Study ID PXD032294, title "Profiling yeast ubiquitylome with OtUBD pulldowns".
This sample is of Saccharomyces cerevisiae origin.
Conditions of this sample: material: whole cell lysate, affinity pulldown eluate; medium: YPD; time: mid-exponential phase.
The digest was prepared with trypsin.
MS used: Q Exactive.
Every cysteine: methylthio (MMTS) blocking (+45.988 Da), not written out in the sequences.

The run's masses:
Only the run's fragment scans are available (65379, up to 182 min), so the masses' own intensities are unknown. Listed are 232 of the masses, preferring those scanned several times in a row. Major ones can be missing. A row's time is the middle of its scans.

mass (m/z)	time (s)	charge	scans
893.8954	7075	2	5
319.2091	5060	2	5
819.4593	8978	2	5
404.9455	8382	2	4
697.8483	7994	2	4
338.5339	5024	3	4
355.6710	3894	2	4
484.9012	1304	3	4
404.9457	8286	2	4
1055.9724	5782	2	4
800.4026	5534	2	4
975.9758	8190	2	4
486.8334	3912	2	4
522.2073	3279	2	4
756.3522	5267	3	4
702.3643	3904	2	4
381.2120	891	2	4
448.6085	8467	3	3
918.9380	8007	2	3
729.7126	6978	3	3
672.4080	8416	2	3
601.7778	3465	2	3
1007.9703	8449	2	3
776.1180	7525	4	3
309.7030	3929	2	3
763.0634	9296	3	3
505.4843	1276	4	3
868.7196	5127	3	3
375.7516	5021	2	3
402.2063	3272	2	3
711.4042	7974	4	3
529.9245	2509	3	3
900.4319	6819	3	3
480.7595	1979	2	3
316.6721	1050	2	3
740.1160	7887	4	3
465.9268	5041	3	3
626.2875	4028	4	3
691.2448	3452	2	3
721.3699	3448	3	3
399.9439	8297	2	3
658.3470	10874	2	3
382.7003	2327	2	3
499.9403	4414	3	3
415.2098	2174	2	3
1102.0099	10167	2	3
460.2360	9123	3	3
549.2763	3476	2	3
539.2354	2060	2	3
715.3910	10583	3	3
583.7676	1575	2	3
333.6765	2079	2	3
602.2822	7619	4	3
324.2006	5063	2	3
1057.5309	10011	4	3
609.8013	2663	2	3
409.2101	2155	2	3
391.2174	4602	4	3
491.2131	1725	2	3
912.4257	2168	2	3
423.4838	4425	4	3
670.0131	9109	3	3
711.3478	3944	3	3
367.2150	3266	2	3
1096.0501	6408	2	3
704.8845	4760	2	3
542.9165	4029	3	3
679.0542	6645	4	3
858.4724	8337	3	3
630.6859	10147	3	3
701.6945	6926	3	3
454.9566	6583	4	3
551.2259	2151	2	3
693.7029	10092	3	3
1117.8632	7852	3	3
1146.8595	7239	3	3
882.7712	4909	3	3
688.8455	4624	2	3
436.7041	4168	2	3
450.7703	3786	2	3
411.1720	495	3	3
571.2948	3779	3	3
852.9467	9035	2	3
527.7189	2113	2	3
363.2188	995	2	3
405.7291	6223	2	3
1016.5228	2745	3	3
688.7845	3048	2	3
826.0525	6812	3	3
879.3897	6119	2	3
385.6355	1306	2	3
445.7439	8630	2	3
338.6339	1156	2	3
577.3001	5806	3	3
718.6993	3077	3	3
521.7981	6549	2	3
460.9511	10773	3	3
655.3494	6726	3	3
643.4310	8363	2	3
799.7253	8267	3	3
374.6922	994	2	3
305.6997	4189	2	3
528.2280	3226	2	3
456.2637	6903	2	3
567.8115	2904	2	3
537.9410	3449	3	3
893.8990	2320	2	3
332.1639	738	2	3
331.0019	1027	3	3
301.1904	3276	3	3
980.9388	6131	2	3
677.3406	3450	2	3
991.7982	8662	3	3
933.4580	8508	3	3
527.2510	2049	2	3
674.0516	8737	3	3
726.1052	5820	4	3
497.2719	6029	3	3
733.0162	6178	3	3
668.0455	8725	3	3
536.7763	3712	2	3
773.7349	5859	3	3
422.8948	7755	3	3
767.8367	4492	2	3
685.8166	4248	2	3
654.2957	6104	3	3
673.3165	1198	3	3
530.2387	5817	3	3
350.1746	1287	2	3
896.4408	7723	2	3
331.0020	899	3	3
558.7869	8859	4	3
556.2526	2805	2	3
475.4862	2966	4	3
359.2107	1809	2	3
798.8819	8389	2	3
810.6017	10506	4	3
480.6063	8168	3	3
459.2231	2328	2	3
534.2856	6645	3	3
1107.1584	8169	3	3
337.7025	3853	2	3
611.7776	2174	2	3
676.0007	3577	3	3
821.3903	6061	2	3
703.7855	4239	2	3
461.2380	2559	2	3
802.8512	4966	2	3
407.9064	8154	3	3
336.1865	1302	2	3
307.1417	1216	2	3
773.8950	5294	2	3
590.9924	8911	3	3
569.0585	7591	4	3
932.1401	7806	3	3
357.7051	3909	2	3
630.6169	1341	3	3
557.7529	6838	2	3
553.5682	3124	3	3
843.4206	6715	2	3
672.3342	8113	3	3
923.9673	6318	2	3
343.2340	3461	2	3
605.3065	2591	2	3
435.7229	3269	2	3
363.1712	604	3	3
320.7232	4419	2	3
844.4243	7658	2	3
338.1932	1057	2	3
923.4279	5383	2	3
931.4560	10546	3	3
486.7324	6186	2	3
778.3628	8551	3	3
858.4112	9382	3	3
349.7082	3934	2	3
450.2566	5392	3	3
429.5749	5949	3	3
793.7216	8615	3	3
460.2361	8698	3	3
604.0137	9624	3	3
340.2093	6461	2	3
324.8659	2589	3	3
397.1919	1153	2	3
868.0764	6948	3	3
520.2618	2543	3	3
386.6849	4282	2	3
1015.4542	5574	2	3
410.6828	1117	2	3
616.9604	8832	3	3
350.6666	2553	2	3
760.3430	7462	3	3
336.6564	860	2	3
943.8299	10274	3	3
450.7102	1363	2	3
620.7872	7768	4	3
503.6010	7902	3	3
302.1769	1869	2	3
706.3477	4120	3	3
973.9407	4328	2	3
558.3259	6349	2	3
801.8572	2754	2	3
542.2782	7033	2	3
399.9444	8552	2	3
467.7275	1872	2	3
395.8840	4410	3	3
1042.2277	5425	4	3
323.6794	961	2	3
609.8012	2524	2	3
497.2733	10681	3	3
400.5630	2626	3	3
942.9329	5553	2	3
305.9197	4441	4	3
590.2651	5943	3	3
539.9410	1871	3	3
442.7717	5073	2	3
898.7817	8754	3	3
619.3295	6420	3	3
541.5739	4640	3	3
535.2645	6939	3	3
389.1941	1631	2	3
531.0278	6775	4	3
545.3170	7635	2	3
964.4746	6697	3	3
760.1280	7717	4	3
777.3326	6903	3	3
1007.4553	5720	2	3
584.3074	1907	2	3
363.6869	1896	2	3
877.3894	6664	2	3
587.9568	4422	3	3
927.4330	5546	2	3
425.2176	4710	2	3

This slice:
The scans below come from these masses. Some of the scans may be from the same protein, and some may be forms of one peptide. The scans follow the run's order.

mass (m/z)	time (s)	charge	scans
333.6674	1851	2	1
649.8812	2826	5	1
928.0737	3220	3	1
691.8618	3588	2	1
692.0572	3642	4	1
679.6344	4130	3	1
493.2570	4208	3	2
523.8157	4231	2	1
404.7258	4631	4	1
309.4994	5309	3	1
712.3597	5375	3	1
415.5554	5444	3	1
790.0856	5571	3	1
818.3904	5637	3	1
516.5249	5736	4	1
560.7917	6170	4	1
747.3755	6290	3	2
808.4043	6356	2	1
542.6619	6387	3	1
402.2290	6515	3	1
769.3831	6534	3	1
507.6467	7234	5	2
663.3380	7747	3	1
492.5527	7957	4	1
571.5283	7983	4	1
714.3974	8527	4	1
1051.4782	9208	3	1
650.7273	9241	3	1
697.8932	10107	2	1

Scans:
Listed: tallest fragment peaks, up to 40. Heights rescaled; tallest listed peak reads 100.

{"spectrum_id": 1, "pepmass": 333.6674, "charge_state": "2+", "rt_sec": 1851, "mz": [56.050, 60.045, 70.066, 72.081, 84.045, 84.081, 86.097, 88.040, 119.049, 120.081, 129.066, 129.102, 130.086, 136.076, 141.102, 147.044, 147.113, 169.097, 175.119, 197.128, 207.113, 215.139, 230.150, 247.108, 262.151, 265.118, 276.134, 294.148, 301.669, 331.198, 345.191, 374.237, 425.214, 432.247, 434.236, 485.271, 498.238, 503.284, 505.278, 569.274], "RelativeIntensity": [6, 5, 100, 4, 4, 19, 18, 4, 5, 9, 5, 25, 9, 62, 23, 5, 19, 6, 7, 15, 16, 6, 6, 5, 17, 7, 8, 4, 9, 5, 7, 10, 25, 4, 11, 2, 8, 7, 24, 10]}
Candidate: unknown

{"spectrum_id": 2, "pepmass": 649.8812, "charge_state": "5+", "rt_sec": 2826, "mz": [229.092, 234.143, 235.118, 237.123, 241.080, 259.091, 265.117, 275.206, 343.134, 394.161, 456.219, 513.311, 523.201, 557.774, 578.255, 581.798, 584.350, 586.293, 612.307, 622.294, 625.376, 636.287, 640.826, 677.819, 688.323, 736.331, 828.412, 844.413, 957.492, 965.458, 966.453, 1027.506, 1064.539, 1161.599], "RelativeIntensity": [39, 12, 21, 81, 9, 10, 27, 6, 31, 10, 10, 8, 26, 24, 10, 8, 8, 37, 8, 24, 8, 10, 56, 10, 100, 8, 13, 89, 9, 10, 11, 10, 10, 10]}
Candidate: TYEEIEQNEHNEEGN[Deamidated]GQESAQDEATHKK, 0.55 or TYEEIEQNEHN[Deamidated]EEGNGQESAQDEATHKK, 0.10 or TYEEIEQN[Deamidated]EHNEEGNGQESAQDEATHKK, 0.10 or another sequence or form, 0.25
Protein: Ubiquitin carboxyl-terminal hydrolase 1 (UBP1, P25037), if the peptide is right
Annotation, assuming the first: a2 237.123, b2 265.117, b4 523.201, y10²⁺ 557.774, y11²⁺ 622.294, y7 828.412, b3 394.161, y12-NH3²⁺ 677.819, y9 1027.506, b5 636.287, y4 513.311, y5 584.350, y2 275.206

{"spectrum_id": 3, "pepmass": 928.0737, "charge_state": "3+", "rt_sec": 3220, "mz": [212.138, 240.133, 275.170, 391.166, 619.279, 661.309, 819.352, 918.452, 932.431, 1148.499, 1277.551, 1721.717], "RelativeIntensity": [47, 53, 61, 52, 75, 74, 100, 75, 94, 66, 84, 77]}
Candidate: M[Oxidation]KDDLEAIQSNNEEDDEKEQEQK via the M+1 peak, 0.90
Protein: Ubiquitin carboxyl-terminal hydrolase 1 (UBP1, P25037)
Annotation: b7 819.352, b8 932.431, y10 1277.551, y14 1721.717, y7 918.452, b5 619.279, y5 661.309, y9 1148.499, y2 275.170, b3 391.166, b2-CH4SO 212.138

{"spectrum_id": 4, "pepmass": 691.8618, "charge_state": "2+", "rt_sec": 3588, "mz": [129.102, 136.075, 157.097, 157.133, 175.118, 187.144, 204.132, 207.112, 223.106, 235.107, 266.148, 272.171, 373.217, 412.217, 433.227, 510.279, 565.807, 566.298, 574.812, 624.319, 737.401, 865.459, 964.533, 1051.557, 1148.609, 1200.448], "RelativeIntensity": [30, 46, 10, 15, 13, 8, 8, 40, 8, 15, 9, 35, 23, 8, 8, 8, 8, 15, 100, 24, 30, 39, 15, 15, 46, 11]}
Candidate: YAPSVQLNHTPR, 0.99
Protein: Histone deacetylase RPD3 (RPD3, P32561)
Annotation: y10²⁺ 574.812, y10 1148.609, Y immonium 136.075, a2 207.112, y7 865.459, y2 272.171, y6 737.401, y5 624.319, y3 373.217, y8 964.533, y9 1051.557, b2 235.107, y10-NH3²⁺ 566.298, y1 175.118, y4 510.279, y10-H2O²⁺ 565.807, PSVQ internal 412.217

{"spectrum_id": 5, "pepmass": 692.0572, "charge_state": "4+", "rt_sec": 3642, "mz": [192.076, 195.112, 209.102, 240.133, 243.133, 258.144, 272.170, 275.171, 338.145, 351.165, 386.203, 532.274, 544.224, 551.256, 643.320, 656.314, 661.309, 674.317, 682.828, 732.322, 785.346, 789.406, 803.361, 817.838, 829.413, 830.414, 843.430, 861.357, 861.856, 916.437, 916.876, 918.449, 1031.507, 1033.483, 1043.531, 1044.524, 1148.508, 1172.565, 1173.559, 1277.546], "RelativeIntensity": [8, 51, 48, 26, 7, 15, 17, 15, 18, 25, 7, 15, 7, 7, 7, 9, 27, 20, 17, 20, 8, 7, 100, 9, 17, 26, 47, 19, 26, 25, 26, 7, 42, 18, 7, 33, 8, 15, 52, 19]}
Candidate: MKDDLEAIQSNNEEDDEKEQEQK, 0.99
Protein: Ubiquitin carboxyl-terminal hydrolase 1 (UBP1, P25037)
Annotation: b7 803.361, y5 661.309, y15-NH3²⁺ 916.876, y14²⁺ isotope 861.856, b8 916.437, b6 732.322, y14²⁺ 861.357, y10 1277.546, y8 1033.483, y2 275.171, y4 532.274, y2-NH3 258.144, y13²⁺ 817.838, y9 1148.508, b7-H2O 785.346, y3-H2O 386.203, y7 918.449, y6 789.406

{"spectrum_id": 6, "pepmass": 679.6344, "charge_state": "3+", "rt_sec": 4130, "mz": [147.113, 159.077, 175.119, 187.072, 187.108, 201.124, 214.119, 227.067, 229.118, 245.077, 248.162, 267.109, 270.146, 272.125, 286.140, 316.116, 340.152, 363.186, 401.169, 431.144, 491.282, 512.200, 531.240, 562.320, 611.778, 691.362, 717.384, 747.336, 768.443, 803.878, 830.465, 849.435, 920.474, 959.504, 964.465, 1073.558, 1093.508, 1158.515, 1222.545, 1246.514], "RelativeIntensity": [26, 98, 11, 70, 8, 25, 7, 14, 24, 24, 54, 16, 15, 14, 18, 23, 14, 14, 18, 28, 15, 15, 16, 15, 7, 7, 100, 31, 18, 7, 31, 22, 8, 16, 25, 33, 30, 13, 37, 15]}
Candidate: DAEDLGDVEEDSAEAKDTK, 0.90
Protein: Histone deacetylase RPD3 (RPD3, P32561)
Annotation: a2 159.077, b2 187.072, y2 248.162, y11 1222.545, y14²⁺ 747.336, y10 1093.508, b4 431.144, y1 147.113, DL-CO internal 201.124, y9 964.465, DL internal 229.118, ED internal 245.077, b3 316.116, y8 849.435, DLG internal 286.140, DLGD internal 401.169, y4 491.282, y5 562.320, GDV internal 272.125, y3 363.186, ED-H2O internal 227.067, y6 691.362, y11²⁺ 611.778, y15²⁺ 803.878

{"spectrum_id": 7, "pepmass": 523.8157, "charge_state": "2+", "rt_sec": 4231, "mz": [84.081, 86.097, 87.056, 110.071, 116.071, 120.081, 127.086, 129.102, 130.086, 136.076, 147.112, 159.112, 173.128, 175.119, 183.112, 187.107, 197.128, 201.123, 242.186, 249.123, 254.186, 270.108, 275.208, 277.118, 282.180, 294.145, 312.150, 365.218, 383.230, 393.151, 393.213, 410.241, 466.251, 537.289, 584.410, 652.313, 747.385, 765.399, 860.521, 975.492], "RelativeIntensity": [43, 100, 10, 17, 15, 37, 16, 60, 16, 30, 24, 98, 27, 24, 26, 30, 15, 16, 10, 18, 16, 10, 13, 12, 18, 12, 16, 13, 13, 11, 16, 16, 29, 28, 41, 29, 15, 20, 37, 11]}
Candidate: SVFEPVIKK, 0.99
Protein: Histone deacetylase RPD3 (RPD3, P32561)
Annotation: L/I immonium 86.097, a2 159.112, y1-H2O 129.102, K-NH3 immonium 84.081, y5 584.410, y7 860.521, F immonium 120.081, b2 187.107, y1 147.112, y1-NH3 130.086, y2 275.208

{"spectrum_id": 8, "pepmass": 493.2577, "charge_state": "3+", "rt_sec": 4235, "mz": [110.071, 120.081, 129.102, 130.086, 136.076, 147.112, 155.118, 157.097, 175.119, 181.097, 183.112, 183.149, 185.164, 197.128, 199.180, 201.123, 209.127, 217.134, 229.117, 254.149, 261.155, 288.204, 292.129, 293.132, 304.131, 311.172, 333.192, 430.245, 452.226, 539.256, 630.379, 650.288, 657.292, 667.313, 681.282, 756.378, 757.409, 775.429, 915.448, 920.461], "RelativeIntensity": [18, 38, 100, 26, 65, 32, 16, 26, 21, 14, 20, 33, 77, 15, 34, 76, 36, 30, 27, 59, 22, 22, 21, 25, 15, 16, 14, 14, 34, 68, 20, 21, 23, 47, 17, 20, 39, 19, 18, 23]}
Candidate: no peptide assigned

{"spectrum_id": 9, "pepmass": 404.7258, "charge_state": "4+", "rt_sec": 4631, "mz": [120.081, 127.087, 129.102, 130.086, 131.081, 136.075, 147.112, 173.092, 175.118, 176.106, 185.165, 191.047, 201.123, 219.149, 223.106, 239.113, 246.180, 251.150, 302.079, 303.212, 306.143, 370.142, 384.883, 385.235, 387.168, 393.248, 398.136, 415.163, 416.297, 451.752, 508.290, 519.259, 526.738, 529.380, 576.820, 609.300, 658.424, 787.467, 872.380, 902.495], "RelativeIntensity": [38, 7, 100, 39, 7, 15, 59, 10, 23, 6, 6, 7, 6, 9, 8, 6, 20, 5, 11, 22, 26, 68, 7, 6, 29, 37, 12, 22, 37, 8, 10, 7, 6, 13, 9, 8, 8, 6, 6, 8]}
Candidate: SKFTHLDEEILKR, 0.99
Protein: Ubiquitin carboxyl-terminal hydrolase 1 (UBP1, P25037)
Annotation: F immonium 120.081, y3 416.297, y1 175.118, y2 303.212, y4 529.380, y8²⁺ 508.290, y9²⁺ 576.820, y7 902.495, y5 658.424, y7²⁺ 451.752, y9³⁺ 384.883, y6 787.467, y6-H2O²⁺ 385.235

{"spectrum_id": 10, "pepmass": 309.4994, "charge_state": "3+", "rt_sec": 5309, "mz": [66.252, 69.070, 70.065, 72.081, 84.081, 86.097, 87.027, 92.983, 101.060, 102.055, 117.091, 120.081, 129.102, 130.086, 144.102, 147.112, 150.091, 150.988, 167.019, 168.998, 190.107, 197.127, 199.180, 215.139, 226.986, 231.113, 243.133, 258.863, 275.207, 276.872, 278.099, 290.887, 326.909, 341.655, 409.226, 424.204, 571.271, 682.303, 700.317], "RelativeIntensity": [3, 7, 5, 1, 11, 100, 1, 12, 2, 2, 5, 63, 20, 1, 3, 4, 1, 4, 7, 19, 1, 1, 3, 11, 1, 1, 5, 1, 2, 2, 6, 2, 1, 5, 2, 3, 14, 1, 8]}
Candidate: ILEFCKK, 0.99
Protein: Replication factor A protein 2 (RFA2, P26754)
Annotation: L/I immonium 86.097, F immonium 120.081, y1-H2O 129.102, y4 571.271, LE-CO internal 215.139, K-NH3 immonium 84.081, y5 700.317, CK internal 278.099, y5-H2O²⁺ 341.655, LE internal 243.133, y1 147.112, a2 199.180, y3 424.204, y2 275.207, E immonium 102.055, y5-H2O 682.303, y1-NH3 130.086

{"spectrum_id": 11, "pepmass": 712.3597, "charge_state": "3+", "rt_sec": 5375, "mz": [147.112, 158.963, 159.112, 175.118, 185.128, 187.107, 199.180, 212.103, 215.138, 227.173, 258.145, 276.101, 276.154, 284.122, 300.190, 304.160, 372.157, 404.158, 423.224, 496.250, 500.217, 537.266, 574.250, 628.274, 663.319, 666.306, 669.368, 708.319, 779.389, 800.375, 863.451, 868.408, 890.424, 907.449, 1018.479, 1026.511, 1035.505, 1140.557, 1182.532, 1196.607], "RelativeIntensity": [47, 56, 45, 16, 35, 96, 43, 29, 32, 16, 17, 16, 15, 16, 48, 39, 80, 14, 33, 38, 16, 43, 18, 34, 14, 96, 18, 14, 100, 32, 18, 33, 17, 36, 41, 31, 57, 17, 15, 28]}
Candidate: SVIVHYGTHNYGHYIAFR via the M+1 peak, 0.90
Protein: Ubiquitin carboxyl-terminal hydrolase 1 (UBP1, P25037)
Annotation: b2 187.107, b3 300.190, a2 159.112, y14²⁺ 868.408, y8 1026.511, y5 669.368, y7 863.451, y9 1140.557, y1 175.118

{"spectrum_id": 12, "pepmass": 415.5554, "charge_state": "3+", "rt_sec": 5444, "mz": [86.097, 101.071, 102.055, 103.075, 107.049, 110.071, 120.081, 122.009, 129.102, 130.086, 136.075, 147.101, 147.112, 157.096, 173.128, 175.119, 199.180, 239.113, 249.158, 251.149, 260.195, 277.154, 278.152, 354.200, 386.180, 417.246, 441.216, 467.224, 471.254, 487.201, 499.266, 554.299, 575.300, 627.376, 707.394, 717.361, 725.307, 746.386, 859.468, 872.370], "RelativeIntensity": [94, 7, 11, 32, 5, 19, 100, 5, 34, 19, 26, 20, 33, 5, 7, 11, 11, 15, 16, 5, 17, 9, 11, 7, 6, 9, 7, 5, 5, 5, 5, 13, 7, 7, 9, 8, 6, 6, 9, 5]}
Candidate: FTHLDEEILK, 0.99
Protein: Ubiquitin carboxyl-terminal hydrolase 1 (UBP1, P25037)
Annotation: F immonium 120.081, L/I immonium 86.097, y1-H2O 129.102, y1 147.112, y1-NH3 130.086, H immonium 110.071, y2 260.195, TH internal 239.113, E immonium 102.055, y7 859.468, y6 746.386, b3 386.180, b6-H2O 725.307, b7 872.370, LDEE internal 487.201, b4 499.266, THLD internal 467.224, HL internal 251.149

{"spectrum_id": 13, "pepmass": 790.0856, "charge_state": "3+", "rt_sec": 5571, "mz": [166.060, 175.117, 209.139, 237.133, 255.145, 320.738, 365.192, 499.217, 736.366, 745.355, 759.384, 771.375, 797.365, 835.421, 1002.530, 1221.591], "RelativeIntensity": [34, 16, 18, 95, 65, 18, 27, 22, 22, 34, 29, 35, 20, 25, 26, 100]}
Candidate: VHQIEEVLAKPVIDDEDYKK, 0.90
Protein: Ubiquitin carboxyl-terminal hydrolase 1 (UBP1, P25037)
Annotation: y10 1221.591, b2 237.133, b3 365.192, y17²⁺ 1002.530, b7 835.421, b6 736.366, y6 797.365, a2 209.139

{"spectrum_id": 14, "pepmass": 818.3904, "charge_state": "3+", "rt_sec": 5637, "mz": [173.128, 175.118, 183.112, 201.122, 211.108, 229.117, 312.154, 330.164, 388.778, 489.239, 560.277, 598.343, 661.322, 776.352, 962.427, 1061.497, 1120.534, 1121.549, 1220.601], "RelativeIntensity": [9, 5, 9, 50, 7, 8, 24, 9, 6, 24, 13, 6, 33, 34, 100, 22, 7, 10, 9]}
Candidate: no confident match

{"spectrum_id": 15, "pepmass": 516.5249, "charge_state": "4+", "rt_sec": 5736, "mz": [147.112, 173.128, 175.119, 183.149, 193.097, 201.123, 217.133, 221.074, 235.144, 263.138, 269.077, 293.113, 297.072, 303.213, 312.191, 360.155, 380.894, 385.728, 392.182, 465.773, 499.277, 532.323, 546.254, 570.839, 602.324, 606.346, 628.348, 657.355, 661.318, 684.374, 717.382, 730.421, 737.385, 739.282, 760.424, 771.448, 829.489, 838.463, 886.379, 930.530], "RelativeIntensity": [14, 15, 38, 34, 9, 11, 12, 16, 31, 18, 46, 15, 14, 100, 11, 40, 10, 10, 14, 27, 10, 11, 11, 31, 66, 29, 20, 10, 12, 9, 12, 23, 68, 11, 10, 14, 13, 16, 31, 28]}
Candidate: VYEATPFDPITVKPSDKR, 0.99
Protein: Histone deacetylase RPD3 (RPD3, P32561)
Annotation: y2 303.213, y5 602.324, PFD internal 360.155, y1 175.119, a2 235.144, y10²⁺ 570.839, y8 930.530, y8²⁺ 465.773, y6 730.421, y11²⁺ 628.348, b2 263.138, YE internal 293.113, TV-CO internal 173.128, b3 392.182, y7 829.489, b6 661.318, TV internal 201.123, PIT internal 312.191, b5-H2O 546.254, y10³⁺ 380.894

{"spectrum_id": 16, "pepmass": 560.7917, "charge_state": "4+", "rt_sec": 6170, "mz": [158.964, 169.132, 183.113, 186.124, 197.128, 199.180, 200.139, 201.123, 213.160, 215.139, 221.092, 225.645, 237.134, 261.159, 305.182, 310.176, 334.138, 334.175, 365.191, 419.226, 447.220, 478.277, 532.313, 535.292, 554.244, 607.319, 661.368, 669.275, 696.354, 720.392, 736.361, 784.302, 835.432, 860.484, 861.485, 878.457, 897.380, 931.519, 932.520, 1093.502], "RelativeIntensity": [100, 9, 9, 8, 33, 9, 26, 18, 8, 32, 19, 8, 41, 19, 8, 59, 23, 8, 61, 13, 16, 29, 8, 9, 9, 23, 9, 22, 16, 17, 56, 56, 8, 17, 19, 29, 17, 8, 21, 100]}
Compared with scan 13, this peptide measures about 128.10 Da lighter. The peaks in common include scan 13's b2, b3, b6 and b7. Shifted by that mass: that scan's y6 to 669.275 (y5 here), y10 to 1093.502 (y9 here).
Candidate: VHQIEEVLAKPVIDDEDYK, 0.99
Protein: Ubiquitin carboxyl-terminal hydrolase 1 (UBP1, P25037)
Annotation: y9 1093.502, b3 365.191, y2 310.176, b6 736.361, y6 784.302, b2 237.134, PV internal 197.128, b4 478.277, AK internal 200.139, b5 607.319, y5 669.275, y7 897.380, PV-CO internal 169.132, y4 554.244, b7 835.432, VL internal 213.160

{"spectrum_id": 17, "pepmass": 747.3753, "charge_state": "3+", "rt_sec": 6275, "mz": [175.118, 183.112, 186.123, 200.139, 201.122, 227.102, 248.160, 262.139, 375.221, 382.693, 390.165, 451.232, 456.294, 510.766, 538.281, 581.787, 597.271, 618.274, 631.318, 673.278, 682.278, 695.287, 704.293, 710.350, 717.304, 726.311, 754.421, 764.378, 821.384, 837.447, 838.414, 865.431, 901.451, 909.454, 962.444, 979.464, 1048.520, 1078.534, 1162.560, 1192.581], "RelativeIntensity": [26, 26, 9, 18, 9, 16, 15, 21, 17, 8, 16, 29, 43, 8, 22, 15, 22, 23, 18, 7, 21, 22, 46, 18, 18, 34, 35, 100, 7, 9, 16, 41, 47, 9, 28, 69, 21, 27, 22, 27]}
Candidate: LSVRPSNM[Oxidation]FNVNTPEYLDK, 0.99
Protein: Histone deacetylase RPD3 (RPD3, P32561)
Annotation: y6 764.378, y8 979.464, b8 901.451, b4 456.294, y7 865.431, b7 754.421, b8²⁺ 451.232, y8-NH3 962.444, y10 1192.581, y9 1078.534, b2-H2O 183.112, PEYLD internal 618.274, b10 1162.560, y4 538.281, b9 1048.520, y2 262.139, b11²⁺ 631.318, y3 375.221, PEY internal 390.165, PE internal 227.102, b10²⁺ 581.787, b2 201.122, y6²⁺ 382.693

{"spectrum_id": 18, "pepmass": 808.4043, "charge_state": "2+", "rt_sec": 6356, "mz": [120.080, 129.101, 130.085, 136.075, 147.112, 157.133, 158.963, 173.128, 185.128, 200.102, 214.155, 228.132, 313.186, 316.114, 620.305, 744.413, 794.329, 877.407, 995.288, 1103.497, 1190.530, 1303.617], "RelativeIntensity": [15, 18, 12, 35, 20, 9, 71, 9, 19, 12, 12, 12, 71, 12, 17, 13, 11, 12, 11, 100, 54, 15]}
Candidate: LAQLSPEEQFYYK, 0.99
Protein: Protein EAR1 (EAR1, Q03212)
Annotation: y8 1103.497, b3 313.186, y9 1190.530, Y immonium 136.075, y1 147.112, b2 185.128, y1-H2O 129.101, y4 620.305, F immonium 120.080, y10 1303.617, y6 877.407, AQ internal 200.102, y1-NH3 130.085, PEEQFY internal 794.329, a2 157.133

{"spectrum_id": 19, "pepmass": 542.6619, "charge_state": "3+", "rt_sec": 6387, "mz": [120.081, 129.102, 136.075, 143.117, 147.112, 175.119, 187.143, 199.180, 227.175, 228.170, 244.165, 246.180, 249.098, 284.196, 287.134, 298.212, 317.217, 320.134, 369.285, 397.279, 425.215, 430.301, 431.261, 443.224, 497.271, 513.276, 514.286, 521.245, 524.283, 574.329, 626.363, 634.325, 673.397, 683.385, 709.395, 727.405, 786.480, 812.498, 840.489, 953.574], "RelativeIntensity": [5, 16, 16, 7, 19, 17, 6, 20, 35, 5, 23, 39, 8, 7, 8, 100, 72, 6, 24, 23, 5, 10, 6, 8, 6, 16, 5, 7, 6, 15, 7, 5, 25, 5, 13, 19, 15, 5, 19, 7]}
Candidate: KPEGSIPEKLINAVK via the M+3 peak, 0.50 or another sequence or form, 0.50
Protein: Ubiquitin carboxyl-terminal hydrolase 1 (UBP1, P25037), if the peptide is right
Annotation: y3 317.217, y2 246.180, y1 147.112, y1-H2O 129.102, y12-NH3²⁺ 626.363, y4 431.261, y2-H2O 228.170

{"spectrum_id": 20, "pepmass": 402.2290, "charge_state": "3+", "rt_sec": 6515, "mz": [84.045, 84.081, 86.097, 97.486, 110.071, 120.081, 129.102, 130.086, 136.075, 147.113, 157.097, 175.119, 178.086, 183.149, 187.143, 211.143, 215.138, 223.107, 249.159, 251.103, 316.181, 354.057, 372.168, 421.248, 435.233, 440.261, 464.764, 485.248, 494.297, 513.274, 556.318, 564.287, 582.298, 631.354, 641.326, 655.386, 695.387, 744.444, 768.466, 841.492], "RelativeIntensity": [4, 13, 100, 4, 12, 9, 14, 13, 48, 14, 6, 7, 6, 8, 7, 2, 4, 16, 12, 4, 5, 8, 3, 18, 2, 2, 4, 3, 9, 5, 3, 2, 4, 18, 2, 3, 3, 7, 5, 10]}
Candidate: IYSPLHSFIK, 0.99
Protein: NAD-dependent histone deacetylase SIR2 (SIR2, P06700)
Annotation: L/I immonium 86.097, Y immonium 136.075, y7²⁺ 421.248, y5 631.354, YS-CO internal 223.107, y1 147.113, y1-H2O 129.102, K-NH3 immonium 84.081, y1-NH3 130.086, a2 249.159, H immonium 110.071, y7 841.492, y4 494.297, F immonium 120.081, PL-CO internal 183.149, y6 744.444, y5²⁺ 316.181, y8²⁺ 464.764, YS internal 251.103, PLHSF internal 582.298, PLHSFI internal 695.387, LHSF internal 485.248, HSF internal 372.168, SPLH internal 435.233, PL internal 211.143

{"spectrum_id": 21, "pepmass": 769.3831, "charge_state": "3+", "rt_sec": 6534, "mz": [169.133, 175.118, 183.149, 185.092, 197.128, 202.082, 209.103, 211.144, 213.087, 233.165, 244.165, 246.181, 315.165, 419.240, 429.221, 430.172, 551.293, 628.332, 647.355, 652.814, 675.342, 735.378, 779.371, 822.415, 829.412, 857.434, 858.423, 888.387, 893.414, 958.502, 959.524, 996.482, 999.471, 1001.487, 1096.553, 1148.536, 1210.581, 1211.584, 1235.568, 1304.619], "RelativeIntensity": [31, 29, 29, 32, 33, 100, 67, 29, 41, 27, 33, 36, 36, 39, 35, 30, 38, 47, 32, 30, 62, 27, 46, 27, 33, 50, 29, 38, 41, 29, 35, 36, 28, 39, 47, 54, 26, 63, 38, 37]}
Candidate: not identified

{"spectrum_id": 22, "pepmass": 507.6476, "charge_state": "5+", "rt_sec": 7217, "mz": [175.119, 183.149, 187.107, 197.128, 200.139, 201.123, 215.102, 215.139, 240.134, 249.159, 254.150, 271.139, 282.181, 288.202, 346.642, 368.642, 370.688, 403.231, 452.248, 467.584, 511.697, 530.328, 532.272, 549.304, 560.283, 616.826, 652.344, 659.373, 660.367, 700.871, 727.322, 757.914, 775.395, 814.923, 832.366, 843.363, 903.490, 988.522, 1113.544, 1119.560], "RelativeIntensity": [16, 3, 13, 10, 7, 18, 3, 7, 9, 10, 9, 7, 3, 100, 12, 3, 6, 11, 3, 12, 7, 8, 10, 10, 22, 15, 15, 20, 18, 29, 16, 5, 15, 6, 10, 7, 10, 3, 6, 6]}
Candidate: unassigned

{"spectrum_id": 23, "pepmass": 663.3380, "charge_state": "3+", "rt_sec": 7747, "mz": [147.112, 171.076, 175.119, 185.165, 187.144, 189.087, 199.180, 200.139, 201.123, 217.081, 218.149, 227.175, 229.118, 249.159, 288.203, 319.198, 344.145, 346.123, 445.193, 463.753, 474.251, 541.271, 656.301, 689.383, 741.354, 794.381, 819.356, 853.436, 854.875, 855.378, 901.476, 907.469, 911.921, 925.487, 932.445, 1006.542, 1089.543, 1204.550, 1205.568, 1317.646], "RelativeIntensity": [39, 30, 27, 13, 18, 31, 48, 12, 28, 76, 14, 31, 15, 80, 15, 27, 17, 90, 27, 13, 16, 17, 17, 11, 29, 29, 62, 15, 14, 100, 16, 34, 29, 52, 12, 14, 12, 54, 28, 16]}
Candidate: TDEVIILGTNLYDGAEHK, 0.99
Protein: Pre-mRNA-splicing helicase BRR2 (BRR2, P32639)
Annotation: b3 346.123, b2 217.081, y7 819.356, y11 1204.550, y1 147.112, a2 189.087, b4 445.193, y6 656.301, y5 541.271, DEV internal 344.145, y12 1317.646, y8 932.445

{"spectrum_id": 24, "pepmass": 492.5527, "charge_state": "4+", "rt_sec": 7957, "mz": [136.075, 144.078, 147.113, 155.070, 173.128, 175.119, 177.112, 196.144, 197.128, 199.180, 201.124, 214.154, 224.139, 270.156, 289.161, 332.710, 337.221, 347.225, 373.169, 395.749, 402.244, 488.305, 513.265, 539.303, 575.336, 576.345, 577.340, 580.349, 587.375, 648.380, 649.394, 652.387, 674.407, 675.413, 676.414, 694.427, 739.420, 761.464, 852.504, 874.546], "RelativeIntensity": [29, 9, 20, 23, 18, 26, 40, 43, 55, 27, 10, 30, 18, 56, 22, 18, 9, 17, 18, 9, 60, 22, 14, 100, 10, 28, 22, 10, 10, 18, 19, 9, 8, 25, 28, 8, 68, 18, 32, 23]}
Candidate: QILISRPPPLLSIHINR, 0.99
Protein: Ubiquitin carboxyl-terminal hydrolase 1 (UBP1, P25037)
Annotation: y4 539.303, y6 739.420, y3 402.244, y4²⁺ 270.156, y7 852.504, a2 214.154, y1 175.119, y2 289.161, IS-CO internal 173.128, b2-H2O 224.139, b6-H2O²⁺ 347.225, IS internal 201.124, y10²⁺ 580.349, b7-H2O²⁺ 395.749, y5 652.387, b3-H2O 337.221, b6-NH3 694.427

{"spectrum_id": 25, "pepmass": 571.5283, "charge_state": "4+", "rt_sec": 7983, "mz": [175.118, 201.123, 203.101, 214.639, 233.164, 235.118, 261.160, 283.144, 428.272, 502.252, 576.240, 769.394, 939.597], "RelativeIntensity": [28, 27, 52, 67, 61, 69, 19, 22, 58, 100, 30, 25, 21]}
Candidate: IFTSYFEYIDPHPEDPRR via the M+1 peak, 0.80 or another sequence or form, 0.20
Protein: Histone deacetylase HDA1 (HDA1, P53973), if the peptide is right
Annotation: y8²⁺ 502.252, PH internal 235.118, y3²⁺ 214.639, a2 233.164, y3 428.272, PHPED internal 576.240, y1 175.118, y6 769.394, b2 261.160

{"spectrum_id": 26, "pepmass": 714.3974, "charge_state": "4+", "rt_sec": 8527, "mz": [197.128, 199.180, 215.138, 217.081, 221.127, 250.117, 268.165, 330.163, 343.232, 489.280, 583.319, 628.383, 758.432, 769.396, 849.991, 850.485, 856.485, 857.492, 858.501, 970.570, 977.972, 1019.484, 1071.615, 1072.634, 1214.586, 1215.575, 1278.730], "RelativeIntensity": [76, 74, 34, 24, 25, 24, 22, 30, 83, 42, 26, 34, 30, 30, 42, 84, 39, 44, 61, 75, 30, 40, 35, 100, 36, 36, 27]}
Candidate: VAPVSEIVNM[Oxidation]VPSHVPQVLINRDPVK via the M+1 peak, 0.55 or another sequence or form, 0.45
Protein: NAD-dependent histone deacetylase SIR2 (SIR2, P06700), if the peptide is right
Annotation: y15²⁺ isotope 850.485, y3 343.232, y15²⁺ 849.991, y11 1278.730, b6 583.319, b3 268.165

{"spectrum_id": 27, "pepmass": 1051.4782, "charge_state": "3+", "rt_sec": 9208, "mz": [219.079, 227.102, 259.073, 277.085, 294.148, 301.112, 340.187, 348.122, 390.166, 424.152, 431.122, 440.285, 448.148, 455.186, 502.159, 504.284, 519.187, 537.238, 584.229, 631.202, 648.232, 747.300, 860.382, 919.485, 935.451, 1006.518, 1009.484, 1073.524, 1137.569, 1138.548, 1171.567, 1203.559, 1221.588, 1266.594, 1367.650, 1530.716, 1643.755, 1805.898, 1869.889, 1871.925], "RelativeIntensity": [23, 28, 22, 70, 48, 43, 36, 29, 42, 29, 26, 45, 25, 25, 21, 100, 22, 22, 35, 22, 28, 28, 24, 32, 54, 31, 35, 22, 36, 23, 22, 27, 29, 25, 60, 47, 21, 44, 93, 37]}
Candidate: no reliable match

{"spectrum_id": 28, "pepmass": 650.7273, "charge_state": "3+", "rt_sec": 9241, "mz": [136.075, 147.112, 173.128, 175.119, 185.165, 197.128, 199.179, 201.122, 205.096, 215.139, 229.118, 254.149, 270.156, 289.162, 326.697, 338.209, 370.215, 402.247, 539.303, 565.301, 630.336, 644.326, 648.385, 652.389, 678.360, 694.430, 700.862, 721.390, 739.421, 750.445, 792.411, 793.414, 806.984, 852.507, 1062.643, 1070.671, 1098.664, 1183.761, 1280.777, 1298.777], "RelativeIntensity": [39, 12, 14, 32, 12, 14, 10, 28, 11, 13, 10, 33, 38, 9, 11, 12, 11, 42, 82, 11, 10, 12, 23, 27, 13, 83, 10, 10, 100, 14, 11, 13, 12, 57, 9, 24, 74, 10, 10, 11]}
Compared with scan 24, the neutral mass is about 17.02 Da lighter. The peaks in common include that scan's y1, y2, y3, y4, y4²⁺, y5, y6 and y7.
Candidate: [Gln->pyro-Glu]-QILISRPPPLLSIHINR, 0.99
Protein: Ubiquitin carboxyl-terminal hydrolase 1 (UBP1, P25037)
Annotation: y6 739.421, b6 694.430, y4 539.303, b10 1098.664, y7 852.507, y3 402.247, y4²⁺ 270.156, y1 175.119, IS internal 201.122, y5 652.389, a10 1070.671, y13²⁺ 750.445, IS-CO internal 173.128, a2 197.128, b3 338.209, y14²⁺ 806.984, y6²⁺ 370.215, b12 1298.777, y5²⁺ 326.697, b12-H2O 1280.777, y9 1062.643, y2 289.162

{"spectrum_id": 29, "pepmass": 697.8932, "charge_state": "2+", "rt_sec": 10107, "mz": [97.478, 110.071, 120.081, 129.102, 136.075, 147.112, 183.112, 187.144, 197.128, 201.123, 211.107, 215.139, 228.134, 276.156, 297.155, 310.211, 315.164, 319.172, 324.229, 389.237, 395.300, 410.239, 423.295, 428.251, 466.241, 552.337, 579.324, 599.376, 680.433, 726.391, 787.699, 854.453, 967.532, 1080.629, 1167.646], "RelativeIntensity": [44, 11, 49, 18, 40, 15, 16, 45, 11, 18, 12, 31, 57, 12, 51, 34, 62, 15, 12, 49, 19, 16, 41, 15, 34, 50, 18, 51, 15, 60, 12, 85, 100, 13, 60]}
Candidate: INSLLQFLFGSR, 0.99
Protein: Ubiquitin carboxyl-terminal hydrolase 1 (UBP1, P25037)
Annotation: y8 967.532, y7 854.453, b3 315.164, y10 1167.646, y6 726.391, b2 228.134, b3-H2O 297.155, F immonium 120.081, y4 466.241, y5 579.324, SL internal 201.123, SL-H2O internal 183.112, b4-H2O 410.239, b4 428.251, y3 319.172, y9 1080.629, b2-NH3 211.107

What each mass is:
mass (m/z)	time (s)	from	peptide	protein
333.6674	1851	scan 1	unknown	-
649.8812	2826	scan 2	TYEEIEQNEHNEEGN[Deamidated]GQESAQDEATHKK (uncertain)	UBP1, if the peptide is right
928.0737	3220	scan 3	M[Oxidation]KDDLEAIQSNNEEDDEKEQEQK via the M+1 peak	UBP1
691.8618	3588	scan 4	YAPSVQLNHTPR	RPD3
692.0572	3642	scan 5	MKDDLEAIQSNNEEDDEKEQEQK	UBP1
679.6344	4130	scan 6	DAEDLGDVEEDSAEAKDTK	RPD3
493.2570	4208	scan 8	unknown	-
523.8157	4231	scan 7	SVFEPVIKK	RPD3
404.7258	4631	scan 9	SKFTHLDEEILKR	UBP1
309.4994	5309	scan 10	ILEFCKK	RFA2
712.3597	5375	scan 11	SVIVHYGTHNYGHYIAFR via the M+1 peak	UBP1
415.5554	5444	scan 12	FTHLDEEILK	UBP1
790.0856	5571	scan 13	VHQIEEVLAKPVIDDEDYKK	UBP1
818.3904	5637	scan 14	unknown	-
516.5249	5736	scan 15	VYEATPFDPITVKPSDKR	RPD3
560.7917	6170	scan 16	VHQIEEVLAKPVIDDEDYK	UBP1
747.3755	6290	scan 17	LSVRPSNM[Oxidation]FNVNTPEYLDK	RPD3
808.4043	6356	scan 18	LAQLSPEEQFYYK	EAR1
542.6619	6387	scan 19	KPEGSIPEKLINAVK via the M+3 peak (uncertain)	UBP1, if the peptide is right
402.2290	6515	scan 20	IYSPLHSFIK	SIR2
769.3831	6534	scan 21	unknown	-
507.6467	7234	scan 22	unknown	-
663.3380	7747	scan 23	TDEVIILGTNLYDGAEHK	BRR2
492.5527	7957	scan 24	QILISRPPPLLSIHINR	UBP1
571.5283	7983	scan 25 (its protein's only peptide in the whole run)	IFTSYFEYIDPHPEDPRR via the M+1 peak (uncertain)	HDA1, if the peptide is right (rests on one peptide)
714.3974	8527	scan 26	VAPVSEIVNM[Oxidation]VPSHVPQVLINRDPVK via the M+1 peak (uncertain)	SIR2, if the peptide is right
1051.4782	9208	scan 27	unknown	-
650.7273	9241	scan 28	[Gln->pyro-Glu]-QILISRPPPLLSIHINR	UBP1
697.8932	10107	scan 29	INSLLQFLFGSR	UBP1

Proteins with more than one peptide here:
- Scans 3, 5, 9, 11, 12, 13, 16, 24, 28 and 29: 8 peptides of Ubiquitin carboxyl-terminal hydrolase 1 (UBP1, P25037). These scans cover residues 9-20, 84-96, 426-445, 460-476, 685-702 and 746-768 of its 809 residues. Scans 2 and 19 may belong here too.
- Scans 4, 6, 7, 15 and 17: 5 peptides of Histone deacetylase RPD3 (RPD3, P32561). These scans cover residues 2-19, 249-257, 353-371 and 385-415 of its 433 residues.